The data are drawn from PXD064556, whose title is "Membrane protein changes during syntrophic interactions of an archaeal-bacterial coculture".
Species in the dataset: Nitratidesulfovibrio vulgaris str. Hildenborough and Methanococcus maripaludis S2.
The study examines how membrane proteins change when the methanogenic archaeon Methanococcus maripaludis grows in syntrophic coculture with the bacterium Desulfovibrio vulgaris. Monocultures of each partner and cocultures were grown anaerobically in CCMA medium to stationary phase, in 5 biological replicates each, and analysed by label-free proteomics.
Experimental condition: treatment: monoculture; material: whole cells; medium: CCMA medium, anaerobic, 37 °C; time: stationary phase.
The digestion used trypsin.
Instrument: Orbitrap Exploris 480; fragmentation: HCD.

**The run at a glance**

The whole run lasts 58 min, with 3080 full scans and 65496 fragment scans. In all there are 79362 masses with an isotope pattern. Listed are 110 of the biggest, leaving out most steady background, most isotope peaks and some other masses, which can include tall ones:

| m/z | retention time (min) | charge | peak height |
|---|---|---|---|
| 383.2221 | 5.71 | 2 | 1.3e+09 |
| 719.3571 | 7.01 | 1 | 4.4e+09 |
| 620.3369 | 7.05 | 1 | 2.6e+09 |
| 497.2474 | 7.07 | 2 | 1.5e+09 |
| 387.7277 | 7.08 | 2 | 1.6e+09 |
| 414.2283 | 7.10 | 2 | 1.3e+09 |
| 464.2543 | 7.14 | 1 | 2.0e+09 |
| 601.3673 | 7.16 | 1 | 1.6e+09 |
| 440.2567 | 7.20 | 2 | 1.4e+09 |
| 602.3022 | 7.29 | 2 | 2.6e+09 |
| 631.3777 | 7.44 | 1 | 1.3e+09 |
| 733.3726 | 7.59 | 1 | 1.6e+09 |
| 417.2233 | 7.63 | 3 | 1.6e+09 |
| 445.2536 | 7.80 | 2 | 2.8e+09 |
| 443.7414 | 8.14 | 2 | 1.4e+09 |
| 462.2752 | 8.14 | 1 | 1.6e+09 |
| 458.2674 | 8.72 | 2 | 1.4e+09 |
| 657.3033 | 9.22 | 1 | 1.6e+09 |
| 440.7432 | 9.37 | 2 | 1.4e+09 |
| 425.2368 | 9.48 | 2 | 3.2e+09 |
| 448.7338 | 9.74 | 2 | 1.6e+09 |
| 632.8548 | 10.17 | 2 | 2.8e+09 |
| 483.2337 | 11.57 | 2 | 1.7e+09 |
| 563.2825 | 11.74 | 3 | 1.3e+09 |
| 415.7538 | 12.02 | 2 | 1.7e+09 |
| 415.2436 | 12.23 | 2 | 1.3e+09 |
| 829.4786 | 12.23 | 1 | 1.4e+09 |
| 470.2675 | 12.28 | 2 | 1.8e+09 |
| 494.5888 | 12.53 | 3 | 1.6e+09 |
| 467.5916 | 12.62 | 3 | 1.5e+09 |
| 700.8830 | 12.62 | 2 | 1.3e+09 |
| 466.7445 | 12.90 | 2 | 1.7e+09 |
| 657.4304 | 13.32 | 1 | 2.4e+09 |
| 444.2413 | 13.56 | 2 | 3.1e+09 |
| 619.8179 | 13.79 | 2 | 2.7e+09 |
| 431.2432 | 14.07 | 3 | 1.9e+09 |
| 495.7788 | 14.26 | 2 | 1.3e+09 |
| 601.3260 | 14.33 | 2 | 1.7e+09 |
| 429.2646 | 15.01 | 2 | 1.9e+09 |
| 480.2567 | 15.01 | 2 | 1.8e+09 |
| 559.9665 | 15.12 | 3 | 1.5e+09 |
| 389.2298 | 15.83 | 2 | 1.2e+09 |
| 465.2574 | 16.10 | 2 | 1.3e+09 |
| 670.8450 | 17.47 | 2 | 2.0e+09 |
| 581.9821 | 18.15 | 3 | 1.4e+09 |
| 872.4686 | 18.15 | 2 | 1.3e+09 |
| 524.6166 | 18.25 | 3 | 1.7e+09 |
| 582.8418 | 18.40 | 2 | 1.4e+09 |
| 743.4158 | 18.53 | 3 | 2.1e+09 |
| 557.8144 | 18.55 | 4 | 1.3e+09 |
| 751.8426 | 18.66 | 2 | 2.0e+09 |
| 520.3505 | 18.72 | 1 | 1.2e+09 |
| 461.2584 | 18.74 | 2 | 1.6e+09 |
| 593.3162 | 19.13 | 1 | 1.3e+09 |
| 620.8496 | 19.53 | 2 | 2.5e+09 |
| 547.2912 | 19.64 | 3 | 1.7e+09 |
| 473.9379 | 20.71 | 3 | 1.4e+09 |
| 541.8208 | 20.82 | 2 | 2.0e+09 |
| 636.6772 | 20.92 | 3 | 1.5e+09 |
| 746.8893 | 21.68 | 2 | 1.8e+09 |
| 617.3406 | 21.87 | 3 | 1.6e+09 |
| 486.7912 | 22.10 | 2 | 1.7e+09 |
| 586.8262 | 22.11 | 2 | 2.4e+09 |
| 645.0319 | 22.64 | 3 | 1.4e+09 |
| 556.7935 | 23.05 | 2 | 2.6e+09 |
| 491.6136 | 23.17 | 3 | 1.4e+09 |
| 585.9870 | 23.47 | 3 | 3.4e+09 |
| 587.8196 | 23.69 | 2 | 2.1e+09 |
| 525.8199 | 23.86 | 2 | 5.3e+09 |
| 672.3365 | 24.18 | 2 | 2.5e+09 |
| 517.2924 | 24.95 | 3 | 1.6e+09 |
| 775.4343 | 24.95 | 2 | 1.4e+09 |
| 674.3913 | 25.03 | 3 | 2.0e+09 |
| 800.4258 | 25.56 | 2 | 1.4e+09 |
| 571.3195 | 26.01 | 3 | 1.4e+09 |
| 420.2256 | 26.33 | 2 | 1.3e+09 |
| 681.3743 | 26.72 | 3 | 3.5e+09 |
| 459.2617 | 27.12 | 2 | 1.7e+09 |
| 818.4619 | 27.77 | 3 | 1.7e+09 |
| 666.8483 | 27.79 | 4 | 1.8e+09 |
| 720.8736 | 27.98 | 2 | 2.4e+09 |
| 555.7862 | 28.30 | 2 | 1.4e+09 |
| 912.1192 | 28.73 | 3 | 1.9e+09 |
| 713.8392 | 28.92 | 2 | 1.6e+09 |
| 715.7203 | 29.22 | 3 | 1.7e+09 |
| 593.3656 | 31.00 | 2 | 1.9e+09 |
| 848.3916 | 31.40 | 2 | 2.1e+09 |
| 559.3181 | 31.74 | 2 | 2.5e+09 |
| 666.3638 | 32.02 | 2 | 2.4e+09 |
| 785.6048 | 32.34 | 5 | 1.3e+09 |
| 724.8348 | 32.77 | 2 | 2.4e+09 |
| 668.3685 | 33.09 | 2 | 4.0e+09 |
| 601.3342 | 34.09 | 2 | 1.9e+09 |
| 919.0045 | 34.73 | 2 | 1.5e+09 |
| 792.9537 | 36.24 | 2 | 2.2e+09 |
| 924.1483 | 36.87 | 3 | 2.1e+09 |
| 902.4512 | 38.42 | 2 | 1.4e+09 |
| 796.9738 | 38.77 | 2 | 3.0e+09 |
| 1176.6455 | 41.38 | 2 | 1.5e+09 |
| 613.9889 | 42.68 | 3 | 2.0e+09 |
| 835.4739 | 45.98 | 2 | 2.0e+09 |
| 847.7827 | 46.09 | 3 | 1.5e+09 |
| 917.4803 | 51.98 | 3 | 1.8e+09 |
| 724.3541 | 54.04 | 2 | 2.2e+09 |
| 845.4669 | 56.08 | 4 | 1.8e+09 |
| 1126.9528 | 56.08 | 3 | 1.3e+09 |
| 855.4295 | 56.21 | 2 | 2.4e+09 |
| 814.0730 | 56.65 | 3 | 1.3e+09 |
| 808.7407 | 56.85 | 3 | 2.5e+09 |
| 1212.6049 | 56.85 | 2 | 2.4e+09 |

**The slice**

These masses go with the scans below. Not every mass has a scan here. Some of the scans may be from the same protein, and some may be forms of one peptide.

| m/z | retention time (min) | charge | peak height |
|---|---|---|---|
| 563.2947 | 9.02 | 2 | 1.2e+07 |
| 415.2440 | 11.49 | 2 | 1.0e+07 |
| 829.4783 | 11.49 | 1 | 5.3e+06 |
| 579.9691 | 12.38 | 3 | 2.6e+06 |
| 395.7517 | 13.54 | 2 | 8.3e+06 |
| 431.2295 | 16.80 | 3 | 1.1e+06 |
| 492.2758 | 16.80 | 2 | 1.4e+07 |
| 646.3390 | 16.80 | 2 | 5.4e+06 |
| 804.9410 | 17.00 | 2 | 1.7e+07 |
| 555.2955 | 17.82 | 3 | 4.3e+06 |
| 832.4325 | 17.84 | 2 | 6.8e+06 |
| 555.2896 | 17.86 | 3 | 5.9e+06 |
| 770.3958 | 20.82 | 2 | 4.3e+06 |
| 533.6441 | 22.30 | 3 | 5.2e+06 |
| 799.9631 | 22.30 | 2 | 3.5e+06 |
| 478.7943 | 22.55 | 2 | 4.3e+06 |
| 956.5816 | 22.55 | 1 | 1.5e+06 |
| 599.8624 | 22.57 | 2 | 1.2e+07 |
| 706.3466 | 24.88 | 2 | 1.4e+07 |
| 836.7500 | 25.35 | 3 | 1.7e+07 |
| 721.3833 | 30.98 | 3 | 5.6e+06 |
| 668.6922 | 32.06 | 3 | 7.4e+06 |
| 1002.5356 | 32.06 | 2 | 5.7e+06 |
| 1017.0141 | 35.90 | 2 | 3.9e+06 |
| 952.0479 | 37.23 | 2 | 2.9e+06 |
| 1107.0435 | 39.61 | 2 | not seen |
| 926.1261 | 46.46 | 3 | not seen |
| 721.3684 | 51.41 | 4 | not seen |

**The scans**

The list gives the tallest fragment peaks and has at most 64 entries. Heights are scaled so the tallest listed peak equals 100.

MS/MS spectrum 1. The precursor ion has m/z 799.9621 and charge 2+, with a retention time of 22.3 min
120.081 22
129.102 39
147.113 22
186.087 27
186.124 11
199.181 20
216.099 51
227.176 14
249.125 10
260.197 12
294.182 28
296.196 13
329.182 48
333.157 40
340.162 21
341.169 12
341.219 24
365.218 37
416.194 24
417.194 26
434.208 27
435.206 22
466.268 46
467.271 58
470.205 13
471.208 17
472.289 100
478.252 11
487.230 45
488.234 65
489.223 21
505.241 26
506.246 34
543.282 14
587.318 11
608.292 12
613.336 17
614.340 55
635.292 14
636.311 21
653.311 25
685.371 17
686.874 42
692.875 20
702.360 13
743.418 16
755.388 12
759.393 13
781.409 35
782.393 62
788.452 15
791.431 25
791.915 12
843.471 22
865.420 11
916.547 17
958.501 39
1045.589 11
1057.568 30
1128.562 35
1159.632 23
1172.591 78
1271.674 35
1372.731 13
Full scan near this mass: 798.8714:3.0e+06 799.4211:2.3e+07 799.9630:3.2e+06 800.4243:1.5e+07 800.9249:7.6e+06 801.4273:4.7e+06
Matched peaks: 147.113 is y1 +K; 260.197 is y2 +L; 788.452 is y7; 916.547 is y8 +K; 1045.589 is y9 +E; 1159.632 is y10 +N; 686.874 is y12^2 +NV; 743.418 is y13^2 +I; 227.176 is b2 +II; 341.219 is b3 +N; 129.102 is y1-H2O; 199.181 is a2
What it could be:
1) IINVNEKNAELTLK - 90%
Protein: Archaeal Rqc2 homolog aRqcH (rqcH, Q6LYG3)
Further peaks fit a co-eluting peptide: TNLVDVDQKDPLSR, charge 2, m/z 800.42; its peaks: 216.099 is b2; 329.182 is b3; 472.289 is y4; 543.282 is b5; 587.318 is y5; 843.471 is y7; 958.501 is y8; 1057.568 is y9; 1128.562 is b10; 1172.591 is y10

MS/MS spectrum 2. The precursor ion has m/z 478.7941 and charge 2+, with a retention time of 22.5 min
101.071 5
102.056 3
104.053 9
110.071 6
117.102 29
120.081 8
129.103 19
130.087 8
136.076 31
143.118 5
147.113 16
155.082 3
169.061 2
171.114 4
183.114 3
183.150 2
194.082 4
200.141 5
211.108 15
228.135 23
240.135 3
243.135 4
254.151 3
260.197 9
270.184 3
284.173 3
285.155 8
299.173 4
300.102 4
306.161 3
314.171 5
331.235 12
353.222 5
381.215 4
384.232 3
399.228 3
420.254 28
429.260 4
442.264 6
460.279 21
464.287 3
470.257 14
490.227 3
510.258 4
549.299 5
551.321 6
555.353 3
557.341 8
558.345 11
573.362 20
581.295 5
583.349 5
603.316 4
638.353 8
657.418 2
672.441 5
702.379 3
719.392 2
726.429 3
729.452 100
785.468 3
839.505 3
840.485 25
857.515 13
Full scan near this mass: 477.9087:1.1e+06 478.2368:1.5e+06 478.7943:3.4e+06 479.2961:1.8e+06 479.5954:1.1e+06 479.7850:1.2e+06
Matched peaks: 147.113 is y1 +K; 260.197 is y2 +L; 331.235 is y3 +A; 460.279 is y4 +E; 573.362 is y5 +I; 729.452 is y7 +GV; 857.515 is y8 +Q; 429.260 is y8^2; 228.135 is b2 +VQ; 285.155 is b3 +G; 129.103 is y1-H2O; 130.087 is y1-NH3; 442.264 is y4-H2O; 555.353 is y5-H2O; 839.505 is y8-H2O; 840.485 is y8-NH3; 420.254 is y8-H2O^2; 211.108 is b2-NH3; 200.141 is a2; 243.135 is internal IE; 270.184 is internal GVI; 314.171 is internal IEA; 399.228 is internal GVIE; 101.071 is immonium Q; 102.056 is immonium E
What it could be:
1) VQGVIEALK - 99%
Protein: Archaeal Rqc2 homolog aRqcH (rqcH, Q6LYG3)

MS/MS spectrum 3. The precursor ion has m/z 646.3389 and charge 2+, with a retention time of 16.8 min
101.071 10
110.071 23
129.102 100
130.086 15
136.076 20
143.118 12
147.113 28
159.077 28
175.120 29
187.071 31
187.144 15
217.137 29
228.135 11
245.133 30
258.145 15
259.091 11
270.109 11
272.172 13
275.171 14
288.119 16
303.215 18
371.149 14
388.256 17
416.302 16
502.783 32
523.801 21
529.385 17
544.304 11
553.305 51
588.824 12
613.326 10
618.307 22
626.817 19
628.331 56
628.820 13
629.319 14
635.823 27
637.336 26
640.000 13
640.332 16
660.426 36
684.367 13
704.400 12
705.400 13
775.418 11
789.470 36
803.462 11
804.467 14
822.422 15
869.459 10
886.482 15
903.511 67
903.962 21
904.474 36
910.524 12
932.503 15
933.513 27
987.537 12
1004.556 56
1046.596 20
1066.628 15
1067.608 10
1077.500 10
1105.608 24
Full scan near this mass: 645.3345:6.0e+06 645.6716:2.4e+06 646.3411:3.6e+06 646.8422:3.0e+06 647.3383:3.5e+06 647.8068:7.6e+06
Matched peaks: 175.120 is y1 +R; 303.215 is y2 +K; 416.302 is y3 +I; 529.385 is y4 +L; 660.426 is y5 +M; 789.470 is y6 +E; 903.511 is y7 +N; 1004.556 is y8 +T; 502.783 is y8^2; 1105.608 is y9 +T; 553.305 is y9^2; 588.824 is y10^2 +A; 187.071 is b2 +DA; 288.119 is b3 +T; 886.482 is y7-NH3; 987.537 is y8-NH3; 544.304 is y9-H2O^2; 270.109 is b3-H2O; 159.077 is a2; 637.336 is p-H2O^2
What it could be:
1) DATTNEMLIKR - 99%
Protein: Archaeal Rqc2 homolog aRqcH (rqcH, Q6LYG3)

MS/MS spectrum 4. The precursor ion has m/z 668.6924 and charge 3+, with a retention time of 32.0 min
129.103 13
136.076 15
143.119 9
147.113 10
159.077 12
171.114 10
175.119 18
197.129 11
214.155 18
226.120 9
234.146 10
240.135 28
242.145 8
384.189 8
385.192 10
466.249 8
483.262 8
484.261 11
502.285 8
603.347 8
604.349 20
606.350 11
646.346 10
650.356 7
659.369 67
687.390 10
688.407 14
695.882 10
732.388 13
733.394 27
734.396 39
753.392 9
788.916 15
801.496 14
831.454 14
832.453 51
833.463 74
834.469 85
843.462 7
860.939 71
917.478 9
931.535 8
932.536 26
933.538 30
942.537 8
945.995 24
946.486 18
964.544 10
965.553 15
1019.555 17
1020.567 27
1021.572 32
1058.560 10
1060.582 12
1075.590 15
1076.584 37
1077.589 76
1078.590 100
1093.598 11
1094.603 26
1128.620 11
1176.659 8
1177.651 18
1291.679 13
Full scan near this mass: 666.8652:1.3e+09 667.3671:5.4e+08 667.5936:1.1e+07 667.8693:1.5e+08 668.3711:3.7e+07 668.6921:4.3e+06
Matched peaks: 147.113 is y1 +K; 234.146 is y2 +S; 843.462 is y7; 942.537 is y8 +V; 1128.620 is y9 +W; 1291.679 is y10 +Y; 646.346 is y10^2; 695.882 is y11^2 +V; 753.392 is y12^2 +D; 788.916 is y13^2 +A; 860.939 is y15^2 +GS; 917.478 is y16^2 +I; 945.995 is y17^2 +G; 171.114 is b2 +LG; 129.103 is y1-H2O; 650.356 is b12-H2O^2; 143.119 is a2; 136.076 is immonium Y
What it could be:
1) LGIGSADVYWVRPDQISK - 99%
Protein: Archaeal Rqc2 homolog aRqcH (rqcH, Q6LYG3)

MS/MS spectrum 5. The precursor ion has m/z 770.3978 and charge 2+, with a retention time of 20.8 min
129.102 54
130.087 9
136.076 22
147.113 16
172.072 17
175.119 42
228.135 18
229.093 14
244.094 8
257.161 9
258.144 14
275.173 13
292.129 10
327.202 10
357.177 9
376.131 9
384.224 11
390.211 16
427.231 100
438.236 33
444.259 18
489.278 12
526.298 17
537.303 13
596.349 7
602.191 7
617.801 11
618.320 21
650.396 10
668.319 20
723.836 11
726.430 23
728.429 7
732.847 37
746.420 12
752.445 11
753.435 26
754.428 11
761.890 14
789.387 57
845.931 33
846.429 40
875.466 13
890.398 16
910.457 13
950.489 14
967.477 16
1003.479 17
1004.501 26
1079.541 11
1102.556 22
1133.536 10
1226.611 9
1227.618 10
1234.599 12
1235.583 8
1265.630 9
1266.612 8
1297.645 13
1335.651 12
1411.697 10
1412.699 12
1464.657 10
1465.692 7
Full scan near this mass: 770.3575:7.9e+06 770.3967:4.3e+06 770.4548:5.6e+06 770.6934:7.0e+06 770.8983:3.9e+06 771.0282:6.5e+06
Matched peaks: 147.113 is y1 +K; 275.173 is y2 +Q; 438.236 is y3 +Y; 537.303 is y4 +V; 650.396 is y5 +I; 950.489 is y8 +NAD; 1079.541 is y9 +E; 1226.611 is y10 +F; 1297.645 is y11 +A; 1411.697 is y12 +N; 890.398 is b8; 1003.479 is b9 +I; 1102.556 is b10 +V; 1265.630 is b11 +Y; 129.102 is y1-H2O; 130.087 is y1-NH3; 257.161 is y2-H2O; 258.144 is y2-NH3; 761.890 is p-NH3^2; 136.076 is immonium Y; 1227.618 is y10 isotope; 1412.699 is y12 isotope
What it could be:
1) KNAFENADIVYQK - 99%
Protein: Archaeal Rqc2 homolog aRqcH (rqcH, Q6LYG3)
Further peaks fit a co-eluting peptide: NGGM[Oxidation]NEIIETTEEEKEVSQR, charge 3, m/z 770.36; its peaks: 172.072 is b2; 175.119 is y1; 229.093 is b3; 376.131 is b4; 390.211 is y3; 489.278 is y4; 618.320 is y5; 746.420 is y6; 875.466 is y7; 1004.501 is y8; 1234.599 is y10; 1335.651 is y11

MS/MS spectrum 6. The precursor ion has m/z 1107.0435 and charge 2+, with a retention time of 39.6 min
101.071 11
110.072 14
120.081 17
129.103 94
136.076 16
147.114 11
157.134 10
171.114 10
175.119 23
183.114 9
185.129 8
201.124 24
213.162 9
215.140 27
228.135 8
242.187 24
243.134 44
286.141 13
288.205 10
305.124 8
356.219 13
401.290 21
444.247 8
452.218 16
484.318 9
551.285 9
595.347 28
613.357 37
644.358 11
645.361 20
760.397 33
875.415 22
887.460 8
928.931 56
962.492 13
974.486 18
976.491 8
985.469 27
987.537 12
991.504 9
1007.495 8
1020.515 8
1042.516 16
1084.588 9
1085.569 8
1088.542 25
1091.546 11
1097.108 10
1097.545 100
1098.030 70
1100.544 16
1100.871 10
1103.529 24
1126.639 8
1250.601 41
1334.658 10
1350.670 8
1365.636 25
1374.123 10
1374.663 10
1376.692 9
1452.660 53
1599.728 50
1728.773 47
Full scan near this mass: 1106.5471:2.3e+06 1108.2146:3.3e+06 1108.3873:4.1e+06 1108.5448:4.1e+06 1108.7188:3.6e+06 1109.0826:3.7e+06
Matched peaks: 175.119 is y1 +R; 288.205 is y2 +L; 401.290 is y3 +I; 645.361 is y5 +ED; 760.397 is y6 +D; 875.415 is y7 +D; 974.486 is y8 +V; 1103.529 is y9 +E; 1250.601 is y10 +F; 1365.636 is y11 +D; 1452.660 is y12 +S; 1599.728 is y13 +F; 1728.773 is y14 +E; 928.931 is y15^2 +K; 985.469 is y16^2 +L; 243.134 is b2 +EL; 356.219 is b3 +L; 484.318 is b4 +K; 613.357 is b5 +E; 962.492 is b8 +FSD; 595.347 is b5-H2O; 1091.546 is b9-H2O; 215.140 is a2; 1097.545 is p-H2O^2; 1098.030 is p-NH3^2; 242.187 is internal LK; 120.081 is immonium F
What it could be:
1) ELLKEFSDFEVDDEDILR via the M+1 peak - 99%
Protein: Archaeal Rqc2 homolog aRqcH (rqcH, Q6LYG3)

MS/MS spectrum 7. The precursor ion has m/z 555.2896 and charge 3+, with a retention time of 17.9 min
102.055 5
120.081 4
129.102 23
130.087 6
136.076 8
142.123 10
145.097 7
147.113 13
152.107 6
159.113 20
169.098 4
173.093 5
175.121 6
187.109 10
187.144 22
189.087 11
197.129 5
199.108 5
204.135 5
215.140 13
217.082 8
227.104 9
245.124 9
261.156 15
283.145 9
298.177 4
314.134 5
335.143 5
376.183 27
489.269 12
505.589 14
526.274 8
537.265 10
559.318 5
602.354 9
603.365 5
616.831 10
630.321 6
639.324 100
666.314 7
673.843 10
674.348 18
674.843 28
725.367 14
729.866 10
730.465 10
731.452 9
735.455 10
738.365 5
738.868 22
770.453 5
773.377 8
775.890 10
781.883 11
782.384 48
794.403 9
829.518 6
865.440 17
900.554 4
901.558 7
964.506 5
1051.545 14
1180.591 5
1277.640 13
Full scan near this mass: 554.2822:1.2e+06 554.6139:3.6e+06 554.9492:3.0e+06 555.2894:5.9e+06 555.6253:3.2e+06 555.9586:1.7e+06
Matched peaks: 147.113 is y1 +K; 537.265 is y4 +NFE; 666.314 is y5 +E; 794.403 is y6 +K; 865.440 is y7 +A; 964.506 is y8 +V; 1051.545 is y9 +S; 526.274 is y9^2; 1180.591 is y10 +E; 1277.640 is y11 +P; 639.324 is y11^2; 674.843 is y12^2 +A; 725.367 is y13^2 +T; 775.890 is y14^2 +T; 215.140 is b2 +LT; 129.102 is y1-H2O; 130.087 is y1-NH3; 630.321 is y11-H2O^2; 197.129 is b2-H2O; 298.177 is b3-H2O; 187.144 is a2; 145.097 is internal TA-CO; 159.113 is internal SV-CO; 169.098 is internal AP; 173.093 is internal TA; 187.109 is internal SV; 189.087 is internal ES-CO; 199.108 is internal PE-CO; 217.082 is internal ES; 227.104 is internal PE; 314.134 is internal PES; 102.055 is immonium E; 120.081 is immonium F
What it could be:
1) LTTAPESVAKENFEK - 99%
Protein: Archaeal Rqc2 homolog aRqcH (rqcH, Q6LYG3)

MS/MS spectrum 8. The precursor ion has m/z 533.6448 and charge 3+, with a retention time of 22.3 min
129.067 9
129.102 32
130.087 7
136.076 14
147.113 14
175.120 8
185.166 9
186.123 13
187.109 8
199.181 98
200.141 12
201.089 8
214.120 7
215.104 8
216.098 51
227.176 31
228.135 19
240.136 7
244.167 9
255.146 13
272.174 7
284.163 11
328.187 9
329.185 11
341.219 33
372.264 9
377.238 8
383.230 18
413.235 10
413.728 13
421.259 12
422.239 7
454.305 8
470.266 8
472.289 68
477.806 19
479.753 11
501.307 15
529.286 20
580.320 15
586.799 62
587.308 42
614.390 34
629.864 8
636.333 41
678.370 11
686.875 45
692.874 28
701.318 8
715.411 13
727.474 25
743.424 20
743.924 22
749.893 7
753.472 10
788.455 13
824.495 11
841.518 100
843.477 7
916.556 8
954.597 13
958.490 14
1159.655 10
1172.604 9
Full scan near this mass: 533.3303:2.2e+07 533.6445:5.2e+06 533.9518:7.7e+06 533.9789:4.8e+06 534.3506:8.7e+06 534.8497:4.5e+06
Same neutral mass as scan 1, in a different charge state and at about the same time. Recurring here: scan 1's b2, b3, y1, y7, y8, y12^2 and y13^2.
Matched peaks: 147.113 is y1 +K; 788.455 is y7; 916.556 is y8 +K; 580.320 is y10^2 +NE; 686.875 is y12^2 +NV; 743.424 is y13^2 +I; 227.176 is b2 +II; 341.219 is b3 +N; 129.102 is y1-H2O; 130.087 is y1-NH3; 678.370 is y12-NH3^2; 199.181 is a2; 743.924 is y13^2 isotope
What it could be:
1) IINVNEKNAELTLK - 99%
Protein: Archaeal Rqc2 homolog aRqcH (rqcH, Q6LYG3)
Further peaks fit a co-eluting peptide: IINLLEKPK, charge 2, m/z 534.35; its peaks: 244.167 is y2; 454.305 is b4; 501.307 is y4; 614.390 is y5; 727.474 is y6; 841.518 is y7; 954.597 is y8

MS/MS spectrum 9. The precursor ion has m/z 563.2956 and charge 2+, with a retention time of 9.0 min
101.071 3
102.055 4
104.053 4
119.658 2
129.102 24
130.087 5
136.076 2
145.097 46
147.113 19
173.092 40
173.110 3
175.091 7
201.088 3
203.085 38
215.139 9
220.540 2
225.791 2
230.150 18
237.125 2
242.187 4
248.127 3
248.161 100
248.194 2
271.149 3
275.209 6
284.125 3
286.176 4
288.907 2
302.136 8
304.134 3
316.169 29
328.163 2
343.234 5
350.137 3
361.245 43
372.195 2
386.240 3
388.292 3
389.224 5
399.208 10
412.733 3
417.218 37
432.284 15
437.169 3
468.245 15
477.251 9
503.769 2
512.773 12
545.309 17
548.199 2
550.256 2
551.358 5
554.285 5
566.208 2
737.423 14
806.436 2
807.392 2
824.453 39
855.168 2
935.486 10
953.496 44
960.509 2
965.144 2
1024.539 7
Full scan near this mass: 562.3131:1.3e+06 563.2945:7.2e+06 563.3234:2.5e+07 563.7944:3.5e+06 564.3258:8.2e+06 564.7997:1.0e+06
Matched peaks: 147.113 is y1 +K; 275.209 is y2 +K; 388.292 is y3 +L; 551.358 is y4 +Y; 737.423 is y6 +GE; 824.453 is y7 +S; 412.733 is y7^2; 953.496 is y8 +E; 477.251 is y8^2; 1024.539 is y9 +A; 512.773 is y9^2; 173.092 is b2 +TA; 302.136 is b3 +E; 129.102 is y1-H2O; 130.087 is y1-NH3; 806.436 is y7-H2O; 935.486 is y8-H2O; 468.245 is y8-H2O^2; 503.769 is y9-H2O^2; 284.125 is b3-H2O; 145.097 is a2; 554.285 is p-H2O^2; 201.088 is internal AE; 242.187 is internal LK; 350.137 is internal GEY; 437.169 is internal SGEY; 102.055 is immonium E; 136.076 is immonium Y
What it could be:
1) TAESGEYLKK - 99%
Protein: Archaeal Rqc2 homolog aRqcH (rqcH, Q6LYG3)

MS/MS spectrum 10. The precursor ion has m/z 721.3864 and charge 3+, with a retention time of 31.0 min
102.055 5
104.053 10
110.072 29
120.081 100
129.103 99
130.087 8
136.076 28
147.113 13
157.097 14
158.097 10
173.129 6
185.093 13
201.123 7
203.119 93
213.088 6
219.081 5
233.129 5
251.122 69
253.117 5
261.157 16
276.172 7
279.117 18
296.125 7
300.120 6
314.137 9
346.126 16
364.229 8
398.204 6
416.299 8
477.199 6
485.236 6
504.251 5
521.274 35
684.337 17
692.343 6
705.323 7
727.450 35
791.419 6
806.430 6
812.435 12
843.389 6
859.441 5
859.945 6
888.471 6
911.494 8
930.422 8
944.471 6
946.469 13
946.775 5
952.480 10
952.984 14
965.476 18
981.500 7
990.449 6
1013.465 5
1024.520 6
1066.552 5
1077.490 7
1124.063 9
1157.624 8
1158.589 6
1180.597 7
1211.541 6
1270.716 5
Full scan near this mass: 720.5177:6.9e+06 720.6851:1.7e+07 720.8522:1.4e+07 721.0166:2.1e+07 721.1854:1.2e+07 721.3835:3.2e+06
Matched peaks: 147.113 is y1 +K; 416.299 is y3 +LR; 727.450 is y6 +PVD; 364.229 is y6^2; 1157.624 is y10; 1270.716 is y11 +I; 806.430 is y15^2; 1024.520 is y19^2; 201.123 is b2 +LS; 129.103 is y1-H2O; 130.087 is y1-NH3; 173.129 is a2; 102.055 is immonium E; 136.076 is immonium Y
What it could be:
1) LSADYGNGLIEDSVPVDLRK via the M+1 peak - 60%
2) LSADYGN[Deamidated]GLIEDSVPVDLRK - 25%
Either deamidation, or the instrument picked a heavier isotope.
Protein: Archaeal Rqc2 homolog aRqcH (rqcH, Q6LYG3)

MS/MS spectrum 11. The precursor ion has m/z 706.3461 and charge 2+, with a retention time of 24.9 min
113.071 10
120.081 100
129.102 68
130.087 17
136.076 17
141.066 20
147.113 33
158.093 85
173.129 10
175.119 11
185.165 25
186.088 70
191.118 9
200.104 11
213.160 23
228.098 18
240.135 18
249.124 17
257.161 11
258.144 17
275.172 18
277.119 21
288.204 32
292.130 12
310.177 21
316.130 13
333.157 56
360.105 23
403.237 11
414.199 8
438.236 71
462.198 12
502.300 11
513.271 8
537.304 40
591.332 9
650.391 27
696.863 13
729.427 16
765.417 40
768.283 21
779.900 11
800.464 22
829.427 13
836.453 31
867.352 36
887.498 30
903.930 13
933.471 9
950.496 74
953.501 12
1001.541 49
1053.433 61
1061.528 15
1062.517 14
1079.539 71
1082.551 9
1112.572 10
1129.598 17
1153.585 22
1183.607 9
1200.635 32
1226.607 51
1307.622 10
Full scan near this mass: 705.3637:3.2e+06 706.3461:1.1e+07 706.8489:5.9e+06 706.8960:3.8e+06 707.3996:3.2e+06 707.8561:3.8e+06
Compared with scan 5, the neutral mass is about 128.10 Da lighter. The peaks in common include scan 5's y1, y2, y3, y4, y5, y8, y9 and y10.
Matched peaks: 147.113 is y1 +K; 275.172 is y2 +Q; 438.236 is y3 +Y; 537.304 is y4 +V; 650.391 is y5 +I; 765.417 is y6 +D; 836.453 is y7 +A; 950.496 is y8 +N; 1079.539 is y9 +E; 1226.607 is y10 +F; 186.088 is b2 +NA; 333.157 is b3 +F; 462.198 is b4 +E; 129.102 is y1-H2O; 130.087 is y1-NH3; 257.161 is y2-H2O; 258.144 is y2-NH3; 933.471 is y8-NH3; 1061.528 is y9-H2O; 1062.517 is y9-NH3; 316.130 is b3-NH3; 158.093 is a2; 249.124 is internal FE-CO; 277.119 is internal FE; 292.130 is internal YQ; 414.199 is internal NADI; 120.081 is immonium F; 136.076 is immonium Y
What it could be:
1) NAFENADIVYQK - 99%
Protein: Archaeal Rqc2 homolog aRqcH (rqcH, Q6LYG3)
Further peaks fit a co-eluting peptide: VLAQNSANIVDIR, charge 2, m/z 706.90; its peaks: 175.119 is y1; 213.160 is b2; 288.204 is y2; 502.300 is y4; 729.427 is y6; 800.464 is y7; 887.498 is y8; 1001.541 is y9; 1129.598 is y10; 1200.635 is y11

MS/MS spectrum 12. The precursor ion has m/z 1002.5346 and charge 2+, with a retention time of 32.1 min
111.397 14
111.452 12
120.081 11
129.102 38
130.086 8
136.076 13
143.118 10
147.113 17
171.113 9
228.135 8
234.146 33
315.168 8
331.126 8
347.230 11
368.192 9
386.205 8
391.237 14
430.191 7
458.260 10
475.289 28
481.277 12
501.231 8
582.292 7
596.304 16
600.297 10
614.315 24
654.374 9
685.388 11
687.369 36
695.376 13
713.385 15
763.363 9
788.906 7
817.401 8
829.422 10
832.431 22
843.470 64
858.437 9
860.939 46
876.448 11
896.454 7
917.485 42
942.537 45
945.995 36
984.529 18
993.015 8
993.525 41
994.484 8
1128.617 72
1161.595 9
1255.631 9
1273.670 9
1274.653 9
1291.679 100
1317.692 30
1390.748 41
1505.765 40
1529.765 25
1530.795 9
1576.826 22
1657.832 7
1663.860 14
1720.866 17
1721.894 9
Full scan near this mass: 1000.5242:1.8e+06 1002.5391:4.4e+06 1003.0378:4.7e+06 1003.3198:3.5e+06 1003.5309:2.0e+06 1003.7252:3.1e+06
Same neutral mass as scan 4, at another charge and at about the same time. Recurring here: that scan's y7, y8, y9, y10, y13^2, y15^2, y16^2 and y17^2.
Matched peaks: 147.113 is y1 +K; 234.146 is y2 +S; 347.230 is y3 +I; 475.289 is y4 +Q; 687.369 is y6 +PD; 843.470 is y7 +R; 942.537 is y8 +V; 1128.617 is y9 +W; 1291.679 is y10 +Y; 1390.748 is y11 +V; 1505.765 is y12 +D; 1576.826 is y13 +A; 788.906 is y13^2; 1663.860 is y14 +S; 832.431 is y14^2; 1720.866 is y15 +G; 860.939 is y15^2; 917.485 is y16^2 +I; 945.995 is y17^2 +G; 171.113 is b2 +LG; 614.315 is b7; 713.385 is b8 +V; 876.448 is b9 +Y; 1161.595 is b11 +WV; 1317.692 is b12 +R; 1529.765 is b14 +PD; 1657.832 is b15 +Q; 829.422 is b15^2; 129.102 is y1-H2O; 130.086 is y1-NH3; 458.260 is y4-NH3; 1273.670 is y10-H2O; 1274.653 is y10-NH3; 481.277 is b6-H2O; 596.304 is b7-H2O; 695.376 is b8-H2O; 858.437 is b9-H2O; 143.118 is a2; 685.388 is a8; 993.525 is p-H2O^2; 228.135 is internal GIG; 315.168 is internal GIGS; 331.126 is internal GSAD; 136.076 is immonium Y
What it could be:
1) LGIGSADVYWVRPDQISK - 99%
Protein: Archaeal Rqc2 homolog aRqcH (rqcH, Q6LYG3)

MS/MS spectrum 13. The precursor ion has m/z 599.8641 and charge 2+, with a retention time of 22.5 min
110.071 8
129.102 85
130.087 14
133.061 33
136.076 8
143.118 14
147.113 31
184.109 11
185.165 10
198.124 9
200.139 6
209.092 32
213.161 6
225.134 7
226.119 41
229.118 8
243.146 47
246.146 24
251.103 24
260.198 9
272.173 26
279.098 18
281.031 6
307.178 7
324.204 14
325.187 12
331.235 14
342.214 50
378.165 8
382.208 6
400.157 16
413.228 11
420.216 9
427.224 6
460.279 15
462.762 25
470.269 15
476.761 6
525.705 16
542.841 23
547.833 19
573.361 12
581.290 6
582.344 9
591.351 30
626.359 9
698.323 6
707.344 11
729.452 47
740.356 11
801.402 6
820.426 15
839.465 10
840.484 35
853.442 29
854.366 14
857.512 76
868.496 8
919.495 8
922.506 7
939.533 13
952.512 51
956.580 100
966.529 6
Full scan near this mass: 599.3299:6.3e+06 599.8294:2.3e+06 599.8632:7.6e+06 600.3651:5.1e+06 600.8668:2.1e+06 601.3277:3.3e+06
Relative to scan 2, this peptide measures about 242.14 Da heavier. Shared peaks include scan 2's y1, y2, y3, y4, y5, y7 and y8. Shifted by that mass: that scan's b2 to 470.269 (b4 here).
Matched peaks: 147.113 is y1 +K; 260.198 is y2 +L; 331.235 is y3 +A; 460.279 is y4 +E; 573.361 is y5 +I; 729.452 is y7 +GV; 857.512 is y8 +Q; 956.580 is y9 +V; 542.841 is y10^2 +K; 243.146 is b2 +NK; 342.214 is b3 +V; 470.269 is b4 +Q; 626.359 is b6 +GV; 868.496 is b8 +IE; 939.533 is b9 +A; 129.102 is y1-H2O; 130.087 is y1-NH3; 840.484 is y8-NH3; 225.134 is b2-H2O; 226.119 is b2-NH3; 324.204 is b3-H2O; 325.187 is b3-NH3; 922.506 is b9-NH3; 591.351 is p-NH3^2; 185.165 is internal VI-CO; 213.161 is internal VI
What it could be:
1) NKVQGVIEALK - 99%
Protein: Archaeal Rqc2 homolog aRqcH (rqcH, Q6LYG3)

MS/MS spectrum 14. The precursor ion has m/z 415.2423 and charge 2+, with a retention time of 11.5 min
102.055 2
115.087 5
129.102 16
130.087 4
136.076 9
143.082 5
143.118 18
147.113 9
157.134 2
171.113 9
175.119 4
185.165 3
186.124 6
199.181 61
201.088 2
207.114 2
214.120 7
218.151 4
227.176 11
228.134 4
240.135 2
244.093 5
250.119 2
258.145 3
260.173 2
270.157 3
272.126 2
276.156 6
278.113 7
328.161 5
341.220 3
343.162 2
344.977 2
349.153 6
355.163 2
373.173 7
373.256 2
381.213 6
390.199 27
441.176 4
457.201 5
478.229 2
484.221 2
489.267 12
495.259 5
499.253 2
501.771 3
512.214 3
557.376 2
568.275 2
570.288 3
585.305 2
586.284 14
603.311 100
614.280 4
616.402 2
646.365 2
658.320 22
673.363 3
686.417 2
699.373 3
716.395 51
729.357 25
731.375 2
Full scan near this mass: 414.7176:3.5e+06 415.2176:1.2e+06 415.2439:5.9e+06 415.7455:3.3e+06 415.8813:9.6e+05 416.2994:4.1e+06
Against scan 1, this peptide measures about 769.44 Da lighter. Shared peaks include that scan's b2, b3 and y1. Moved by the same mass: scan 1's y9 to 276.156 (y2 here), y10 to 390.199 (y3 here).
Matched peaks: 147.113 is y1 +K; 276.156 is y2 +E; 390.199 is y3 +N; 489.267 is y4 +V; 603.311 is y5 +N; 716.395 is y6 +I; 227.176 is b2 +II; 341.220 is b3 +N; 129.102 is y1-H2O; 130.087 is y1-NH3; 258.145 is y2-H2O; 373.173 is y3-NH3; 585.305 is y5-H2O; 586.284 is y5-NH3; 699.373 is y6-NH3; 199.181 is a2; 186.124 is internal NV-CO; 214.120 is internal NV; 228.134 is internal IN; 244.093 is internal NE; 328.161 is internal NVN; 343.162 is internal VNE; 102.055 is immonium E
What it could be:
1) IINVNEK - 98%
Protein: Archaeal Rqc2 homolog aRqcH (rqcH, Q6LYG3)

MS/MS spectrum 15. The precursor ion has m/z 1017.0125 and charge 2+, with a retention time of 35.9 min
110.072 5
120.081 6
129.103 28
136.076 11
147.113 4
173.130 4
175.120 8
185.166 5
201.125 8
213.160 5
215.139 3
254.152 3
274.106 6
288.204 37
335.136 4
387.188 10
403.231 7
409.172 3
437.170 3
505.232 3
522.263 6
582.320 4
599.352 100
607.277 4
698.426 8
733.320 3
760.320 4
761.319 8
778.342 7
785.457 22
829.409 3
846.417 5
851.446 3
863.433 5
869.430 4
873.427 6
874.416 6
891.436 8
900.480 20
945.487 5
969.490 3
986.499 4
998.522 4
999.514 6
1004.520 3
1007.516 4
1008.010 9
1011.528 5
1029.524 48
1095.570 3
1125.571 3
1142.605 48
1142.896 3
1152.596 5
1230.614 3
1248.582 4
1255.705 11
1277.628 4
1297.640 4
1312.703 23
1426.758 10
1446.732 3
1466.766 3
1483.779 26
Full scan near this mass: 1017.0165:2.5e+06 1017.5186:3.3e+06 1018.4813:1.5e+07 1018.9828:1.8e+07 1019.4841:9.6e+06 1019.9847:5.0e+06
Matched peaks: 175.120 is y1 +R; 288.204 is y2 +L; 403.231 is y3 +D; 599.352 is y5 +PV; 698.426 is y6 +V; 785.457 is y7 +S; 900.480 is y8 +D; 1029.524 is y9 +E; 1142.605 is y10 +I; 1255.705 is y11 +L; 1312.703 is y12 +G; 1426.758 is y13 +N; 1483.779 is y14 +G; 201.125 is b2 +LS; 387.188 is b4 +AD; 607.277 is b6 +YG; 778.342 is b8 +NG; 891.436 is b9 +L; 1004.520 is b10 +I; 1248.582 is b12 +ED; 582.320 is y5-NH3; 1011.528 is y9-H2O; 1125.571 is y10-NH3; 1466.766 is y14-NH3; 254.152 is b3-H2O; 760.320 is b8-H2O; 761.319 is b8-NH3; 873.427 is b9-H2O; 986.499 is b10-H2O; 173.130 is a2; 863.433 is a9; 1008.010 is p-H2O^2; 274.106 is internal SAD; 335.136 is internal YGN; 437.170 is internal SADY; 136.076 is immonium Y
What it could be:
1) LSADYGNGLIEDSVPVDLR - 99%
Protein: Archaeal Rqc2 homolog aRqcH (rqcH, Q6LYG3)

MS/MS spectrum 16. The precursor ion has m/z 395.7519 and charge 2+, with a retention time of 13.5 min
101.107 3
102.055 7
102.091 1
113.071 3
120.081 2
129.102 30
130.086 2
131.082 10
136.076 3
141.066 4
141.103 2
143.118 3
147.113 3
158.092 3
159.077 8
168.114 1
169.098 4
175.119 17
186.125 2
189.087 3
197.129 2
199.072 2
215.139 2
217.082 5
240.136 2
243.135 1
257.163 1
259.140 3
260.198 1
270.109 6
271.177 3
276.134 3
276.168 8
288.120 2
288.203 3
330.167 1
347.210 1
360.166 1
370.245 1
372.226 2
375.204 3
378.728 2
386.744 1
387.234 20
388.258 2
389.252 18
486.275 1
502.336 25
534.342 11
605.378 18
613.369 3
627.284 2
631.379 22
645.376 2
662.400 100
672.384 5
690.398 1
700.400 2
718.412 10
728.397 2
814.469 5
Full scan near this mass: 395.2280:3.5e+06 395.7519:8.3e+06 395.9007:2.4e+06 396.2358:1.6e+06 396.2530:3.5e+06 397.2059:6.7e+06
Matched peaks: 175.119 is y1 +R; 288.203 is y2 +I; 534.342 is y4 +FV; 605.378 is y5 +A; 662.400 is y6 +G; 186.125 is b2 +KG; 257.163 is b3 +A; 158.092 is y1-NH3; 271.177 is y2-NH3; 370.245 is y3-NH3; 645.376 is y6-NH3; 168.114 is b2-H2O; 169.098 is b2-NH3; 240.136 is b3-NH3; 486.275 is b5-NH3; 101.107 is a1; 386.744 is p-H2O^2; 387.234 is p-NH3^2; 276.134 is internal GAF; 375.204 is internal GAFV; 120.081 is immonium F
What it could be:
1) KGAFVIR - 99%
Protein: Archaeal Rqc2 homolog aRqcH (rqcH, Q6LYG3)
Further peaks fit a co-eluting peptide: ASELLTR, charge 2, m/z 395.23; its peaks: 159.077 is b2; 276.168 is y2; 288.120 is b3; 389.252 is y3; 502.336 is y4; 631.379 is y5; 718.412 is y6

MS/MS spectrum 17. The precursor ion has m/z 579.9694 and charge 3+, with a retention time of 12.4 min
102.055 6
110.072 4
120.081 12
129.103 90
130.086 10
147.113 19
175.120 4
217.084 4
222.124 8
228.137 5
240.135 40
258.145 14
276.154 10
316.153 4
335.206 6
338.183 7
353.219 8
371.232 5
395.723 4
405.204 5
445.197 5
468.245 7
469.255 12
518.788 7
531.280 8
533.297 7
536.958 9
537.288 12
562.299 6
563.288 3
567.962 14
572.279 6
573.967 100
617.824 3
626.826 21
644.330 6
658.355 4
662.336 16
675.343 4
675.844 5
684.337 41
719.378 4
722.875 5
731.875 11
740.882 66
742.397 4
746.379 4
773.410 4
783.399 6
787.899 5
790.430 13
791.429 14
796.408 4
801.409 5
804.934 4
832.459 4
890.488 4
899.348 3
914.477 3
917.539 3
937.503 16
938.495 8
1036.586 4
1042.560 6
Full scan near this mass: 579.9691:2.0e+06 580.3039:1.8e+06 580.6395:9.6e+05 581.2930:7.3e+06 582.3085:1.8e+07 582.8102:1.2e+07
Matched peaks: 147.113 is y1 +K; 276.154 is y2 +E; 405.204 is y3 +E; 533.297 is y4 +K; 662.336 is y5 +E; 790.430 is y6 +K; 395.723 is y6^2; 937.503 is y7 +F; 469.255 is y7^2; 1036.586 is y8 +V; 518.788 is y8^2; 626.826 is y10^2 +SE; 684.337 is y11^2 +D; 740.882 is y12^2 +L; 804.934 is y13^2 +K; 536.958 is y13^3; 258.145 is b2 +EK; 371.232 is b3 +L; 801.409 is b7; 731.875 is b12^2; 796.408 is b13^2 +E; 129.103 is y1-H2O; 130.086 is y1-NH3; 644.330 is y5-H2O; 773.410 is y6-NH3; 617.824 is y10-H2O^2; 675.343 is y11-H2O^2; 240.135 is b2-H2O; 353.219 is b3-H2O; 468.245 is b4-H2O; 783.399 is b7-H2O; 658.355 is b11-H2O^2; 722.875 is b12-H2O^2; 102.055 is a1; 573.967 is p-H2O^3; 217.084 is internal SE; 316.153 is internal LDS; 445.197 is internal LDSE; 120.081 is immonium F; 537.288 is y13^3 isotope; 675.844 is y11-H2O^2 isotope
What it could be:
1) EKLDSEVFKEKEEK - 99%
Protein: Archaeal Rqc2 homolog aRqcH (rqcH, Q6LYG3)

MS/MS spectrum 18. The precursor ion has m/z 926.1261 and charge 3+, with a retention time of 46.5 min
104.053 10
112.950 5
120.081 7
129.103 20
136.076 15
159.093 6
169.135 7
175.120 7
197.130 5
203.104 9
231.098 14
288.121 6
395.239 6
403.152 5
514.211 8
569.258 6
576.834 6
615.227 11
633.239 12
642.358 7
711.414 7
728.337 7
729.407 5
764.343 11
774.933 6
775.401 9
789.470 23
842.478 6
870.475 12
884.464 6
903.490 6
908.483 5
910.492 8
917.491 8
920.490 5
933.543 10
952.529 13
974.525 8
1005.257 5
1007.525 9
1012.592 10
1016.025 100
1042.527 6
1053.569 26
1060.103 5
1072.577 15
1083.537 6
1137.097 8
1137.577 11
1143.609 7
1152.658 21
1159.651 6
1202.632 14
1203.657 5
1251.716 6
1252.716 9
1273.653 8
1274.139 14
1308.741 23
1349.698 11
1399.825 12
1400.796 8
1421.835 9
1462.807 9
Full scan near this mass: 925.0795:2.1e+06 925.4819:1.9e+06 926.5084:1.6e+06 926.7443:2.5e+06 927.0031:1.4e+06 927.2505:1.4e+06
Matched peaks: 175.120 is y1 +R; 775.401 is y7; 903.490 is y8 +K; 974.525 is y9 +A; 1202.632 is y11 +EV; 1349.698 is y12 +F; 1462.807 is y13 +L; 1016.025 is y18^2; 1072.577 is y19^2 +I; 1137.097 is y20^2 +E; 1273.653 is y23^2 +GSE; 231.098 is b2 +TE; 288.121 is b3 +G; 633.239 is b6 +SEE; 1007.525 is y18-NH3^2; 615.227 is b6-H2O; 203.104 is a2; 403.152 is internal EGSE; 569.258 is internal PDENI; 120.081 is immonium F
What it could be:
1) TEGSEEIPDENILFEVAKFAASHSR - 90%
Protein: Archaeal Rqc2 homolog aRqcH (rqcH, Q6LYG3)
Further peaks fit a co-eluting peptide: MDRFDVPKEIGDITFGLLSPEQIR, charge 3, m/z 926.15; its peaks: 642.358 is y5; 764.343 is b6; 842.478 is y7; 1012.592 is y9; 1159.651 is y10

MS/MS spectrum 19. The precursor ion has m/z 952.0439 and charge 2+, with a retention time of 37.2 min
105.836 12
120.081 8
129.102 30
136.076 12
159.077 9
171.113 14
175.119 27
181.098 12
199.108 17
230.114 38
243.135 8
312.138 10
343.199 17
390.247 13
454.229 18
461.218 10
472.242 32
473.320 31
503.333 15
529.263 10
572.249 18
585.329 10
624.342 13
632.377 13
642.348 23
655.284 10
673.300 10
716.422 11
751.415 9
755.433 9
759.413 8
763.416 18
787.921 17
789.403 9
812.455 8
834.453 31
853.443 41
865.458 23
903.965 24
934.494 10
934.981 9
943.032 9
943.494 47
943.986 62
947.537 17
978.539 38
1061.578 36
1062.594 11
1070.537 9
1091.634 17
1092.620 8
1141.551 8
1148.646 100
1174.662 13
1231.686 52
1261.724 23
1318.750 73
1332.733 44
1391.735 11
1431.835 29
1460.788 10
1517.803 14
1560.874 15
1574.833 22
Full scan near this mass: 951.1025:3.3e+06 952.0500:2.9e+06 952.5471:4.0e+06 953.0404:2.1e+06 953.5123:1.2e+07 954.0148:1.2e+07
Matched peaks: 175.119 is y1 +R; 473.320 is y4 +GKL; 751.415 is y6 +YD; 865.458 is y7 +N; 978.539 is y8 +I; 1091.634 is y9 +I; 1148.646 is y10 +G; 1261.724 is y11 +I; 1318.750 is y12 +G; 1431.835 is y13 +L; 716.422 is y13^2; 1560.874 is y14 +E; 159.077 is b2 +SA; 230.114 is b3 +A; 343.199 is b4 +L; 472.242 is b5 +E; 585.329 is b6 +L; 642.348 is b7 +G; 755.433 is b8 +I; 812.455 is b9 +G; 454.229 is b5-H2O; 624.342 is b7-H2O; 943.032 is p-H2O^2; 171.113 is internal LG; 243.135 is internal LE; 136.076 is immonium Y
What it could be:
1) SAALELGIGIINYDGKLR - 99%
Protein: Archaeal Rqc2 homolog aRqcH (rqcH, Q6LYG3)

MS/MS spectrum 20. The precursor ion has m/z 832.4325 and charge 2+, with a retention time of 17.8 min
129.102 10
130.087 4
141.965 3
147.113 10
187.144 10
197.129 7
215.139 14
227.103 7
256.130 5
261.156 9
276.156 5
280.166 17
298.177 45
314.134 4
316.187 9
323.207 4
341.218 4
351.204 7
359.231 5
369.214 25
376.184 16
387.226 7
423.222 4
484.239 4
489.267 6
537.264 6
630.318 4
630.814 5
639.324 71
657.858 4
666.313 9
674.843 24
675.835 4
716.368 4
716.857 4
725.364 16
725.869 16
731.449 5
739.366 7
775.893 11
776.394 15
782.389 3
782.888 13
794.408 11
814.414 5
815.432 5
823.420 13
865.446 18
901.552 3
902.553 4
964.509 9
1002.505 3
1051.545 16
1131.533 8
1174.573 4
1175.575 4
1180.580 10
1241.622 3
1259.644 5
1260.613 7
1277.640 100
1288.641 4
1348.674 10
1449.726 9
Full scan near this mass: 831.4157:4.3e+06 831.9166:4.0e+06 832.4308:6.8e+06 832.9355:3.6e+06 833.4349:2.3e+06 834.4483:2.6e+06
Same neutral mass as scan 7, in a different charge state and at about the same time. Shared peaks include scan 7's y8, y9, y10, y11, y11^2, y12^2, y13^2 and y14^2.
Matched peaks: 147.113 is y1 +K; 276.156 is y2 +E; 423.222 is y3 +F; 537.264 is y4 +N; 666.313 is y5 +E; 794.408 is y6 +K; 865.446 is y7 +A; 964.509 is y8 +V; 1051.545 is y9 +S; 1180.580 is y10 +E; 1277.640 is y11 +P; 639.324 is y11^2; 1348.674 is y12 +A; 674.843 is y12^2; 1449.726 is y13 +T; 725.364 is y13^2; 775.893 is y14^2 +T; 215.139 is b2 +LT; 316.187 is b3 +T; 387.226 is b4 +A; 129.102 is y1-H2O; 130.087 is y1-NH3; 776.394 is y6-H2O; 1259.644 is y11-H2O; 1260.613 is y11-NH3; 630.318 is y11-H2O^2; 630.814 is y11-NH3^2; 716.368 is y13-H2O^2; 716.857 is y13-NH3^2; 197.129 is b2-H2O; 298.177 is b3-H2O; 369.214 is b4-H2O; 187.144 is a2; 359.231 is a4; 823.420 is p-H2O^2; 227.103 is internal PE; 314.134 is internal PES; 484.239 is internal PESVA; 725.869 is y13^2 isotope
What it could be:
1) LTTAPESVAKENFEK - 99%
Protein: Archaeal Rqc2 homolog aRqcH (rqcH, Q6LYG3)

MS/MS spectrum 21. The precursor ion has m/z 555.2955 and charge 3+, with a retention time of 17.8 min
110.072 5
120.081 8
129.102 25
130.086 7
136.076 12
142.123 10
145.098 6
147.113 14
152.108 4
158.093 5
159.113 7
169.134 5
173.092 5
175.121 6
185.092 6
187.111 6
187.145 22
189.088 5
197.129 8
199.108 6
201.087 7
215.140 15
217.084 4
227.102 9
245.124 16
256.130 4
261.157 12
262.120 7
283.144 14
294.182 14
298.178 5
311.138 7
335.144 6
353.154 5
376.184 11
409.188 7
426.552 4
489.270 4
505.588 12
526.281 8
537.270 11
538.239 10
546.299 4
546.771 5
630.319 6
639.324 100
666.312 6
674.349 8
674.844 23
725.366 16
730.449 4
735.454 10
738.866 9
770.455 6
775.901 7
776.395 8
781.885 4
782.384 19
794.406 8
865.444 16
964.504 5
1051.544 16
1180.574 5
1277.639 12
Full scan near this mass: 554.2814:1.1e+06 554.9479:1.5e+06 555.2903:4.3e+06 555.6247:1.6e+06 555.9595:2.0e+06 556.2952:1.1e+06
The same neutral mass as scan 20, in a different charge state and at about the same time. Recurring here: that scan's y6, y7, y8, y9, y11, y11^2, y12^2 and y13^2.
Matched peaks: 147.113 is y1 +K; 537.270 is y4 +NFE; 666.312 is y5 +E; 794.406 is y6 +K; 865.444 is y7 +A; 964.504 is y8 +V; 1051.544 is y9 +S; 526.281 is y9^2; 1277.639 is y11 +PE; 639.324 is y11^2; 674.844 is y12^2 +A; 725.366 is y13^2 +T; 215.140 is b2 +LT; 129.102 is y1-H2O; 130.086 is y1-NH3; 776.395 is y6-H2O; 630.319 is y11-H2O^2; 197.129 is b2-H2O; 298.178 is b3-H2O; 187.145 is a2; 145.098 is internal TA-CO; 173.092 is internal TA; 189.088 is internal ES-CO; 199.108 is internal PE-CO; 217.084 is internal ES; 227.102 is internal PE; 262.120 is internal NF; 120.081 is immonium F
What it could be:
1) LTTAPESVAKENFEK - 90%
Protein: Archaeal Rqc2 homolog aRqcH (rqcH, Q6LYG3)

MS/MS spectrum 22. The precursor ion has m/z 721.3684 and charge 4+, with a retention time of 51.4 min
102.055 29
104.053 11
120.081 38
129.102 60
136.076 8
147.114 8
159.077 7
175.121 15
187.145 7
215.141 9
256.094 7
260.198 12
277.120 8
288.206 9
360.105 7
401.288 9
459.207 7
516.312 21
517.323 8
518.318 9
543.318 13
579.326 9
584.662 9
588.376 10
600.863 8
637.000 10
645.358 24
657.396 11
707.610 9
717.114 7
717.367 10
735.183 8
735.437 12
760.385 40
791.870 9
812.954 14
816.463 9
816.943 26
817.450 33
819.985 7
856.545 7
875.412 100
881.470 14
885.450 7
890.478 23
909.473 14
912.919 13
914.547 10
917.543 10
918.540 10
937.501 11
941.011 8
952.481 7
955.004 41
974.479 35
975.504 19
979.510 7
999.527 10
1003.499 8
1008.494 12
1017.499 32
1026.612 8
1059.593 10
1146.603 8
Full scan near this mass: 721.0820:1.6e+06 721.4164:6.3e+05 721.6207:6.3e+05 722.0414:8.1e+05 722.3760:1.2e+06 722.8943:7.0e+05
Matched peaks: 175.121 is y1 +R; 288.206 is y2 +L; 401.288 is y3 +I; 516.312 is y4 +D; 645.358 is y5 +E; 760.385 is y6 +D; 875.412 is y7 +D; 974.479 is y8 +V; 543.318 is b5; 1026.612 is b9; 816.943 is b14^2; 890.478 is b15^2 +F; 955.004 is b16^2 +E; 637.000 is b16^3; 881.470 is b15-H2O^2; 717.114 is p-NH3^4; 277.120 is internal EF; 360.105 is internal DDE; 102.055 is immonium E; 120.081 is immonium F; 717.367 is p-NH3^4 isotope; 817.450 is b14^2 isotope
What it could be:
1) KSDLVKELLKEFSDFEVDDEDILR - 90%
Protein: Archaeal Rqc2 homolog aRqcH (rqcH, Q6LYG3)

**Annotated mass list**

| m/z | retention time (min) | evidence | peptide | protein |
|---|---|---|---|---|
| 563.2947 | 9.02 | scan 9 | TAESGEYLKK | rqcH |
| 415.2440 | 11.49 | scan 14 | IINVNEK | rqcH |
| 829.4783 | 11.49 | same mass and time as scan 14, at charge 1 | IINVNEK | rqcH |
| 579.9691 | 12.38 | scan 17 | EKLDSEVFKEKEEK | rqcH |
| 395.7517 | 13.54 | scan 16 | KGAFVIR | rqcH |
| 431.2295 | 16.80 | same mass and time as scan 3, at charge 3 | DATTNEMLIKR | rqcH |
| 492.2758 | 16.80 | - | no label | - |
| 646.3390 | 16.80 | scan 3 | DATTNEMLIKR | rqcH |
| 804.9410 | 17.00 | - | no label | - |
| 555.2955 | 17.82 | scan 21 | LTTAPESVAKENFEK | rqcH |
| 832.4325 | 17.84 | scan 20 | LTTAPESVAKENFEK | rqcH |
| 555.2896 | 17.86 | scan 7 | LTTAPESVAKENFEK | rqcH |
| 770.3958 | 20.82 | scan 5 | KNAFENADIVYQK | rqcH |
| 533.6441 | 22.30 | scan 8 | IINVNEKNAELTLK | rqcH |
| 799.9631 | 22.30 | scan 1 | IINVNEKNAELTLK | rqcH |
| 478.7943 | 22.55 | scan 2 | VQGVIEALK | rqcH |
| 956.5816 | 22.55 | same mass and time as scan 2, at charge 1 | VQGVIEALK | rqcH |
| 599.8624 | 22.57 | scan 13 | NKVQGVIEALK | rqcH |
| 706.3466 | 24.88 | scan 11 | NAFENADIVYQK | rqcH |
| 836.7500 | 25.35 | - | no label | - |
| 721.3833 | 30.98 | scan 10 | LSADYGNGLIEDSVPVDLRK via the M+1 peak (uncertain) | rqcH |
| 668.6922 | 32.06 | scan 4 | LGIGSADVYWVRPDQISK | rqcH |
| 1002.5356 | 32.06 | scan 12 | LGIGSADVYWVRPDQISK | rqcH |
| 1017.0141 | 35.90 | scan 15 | LSADYGNGLIEDSVPVDLR | rqcH |
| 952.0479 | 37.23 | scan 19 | SAALELGIGIINYDGKLR | rqcH |
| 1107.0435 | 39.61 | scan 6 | ELLKEFSDFEVDDEDILR via the M+1 peak | rqcH |
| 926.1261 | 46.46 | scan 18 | TEGSEEIPDENILFEVAKFAASHSR | rqcH |
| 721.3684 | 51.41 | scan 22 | KSDLVKELLKEFSDFEVDDEDILR | rqcH |

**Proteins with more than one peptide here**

- Scans 1, 2, 3, 4, 5, 6, 7, 8, 9, 10, 11, 12, 13, 14, 15, 16, 17, 18, 19, 20, 21 and 22: 18 peptides of Archaeal Rqc2 homolog aRqcH (rqcH, Q6LYG3). These scans cover residues 383-428, 434-444, 457-470, 500-510, 533-557, 561-594, 602-634 and 645-668 of its 680 residues.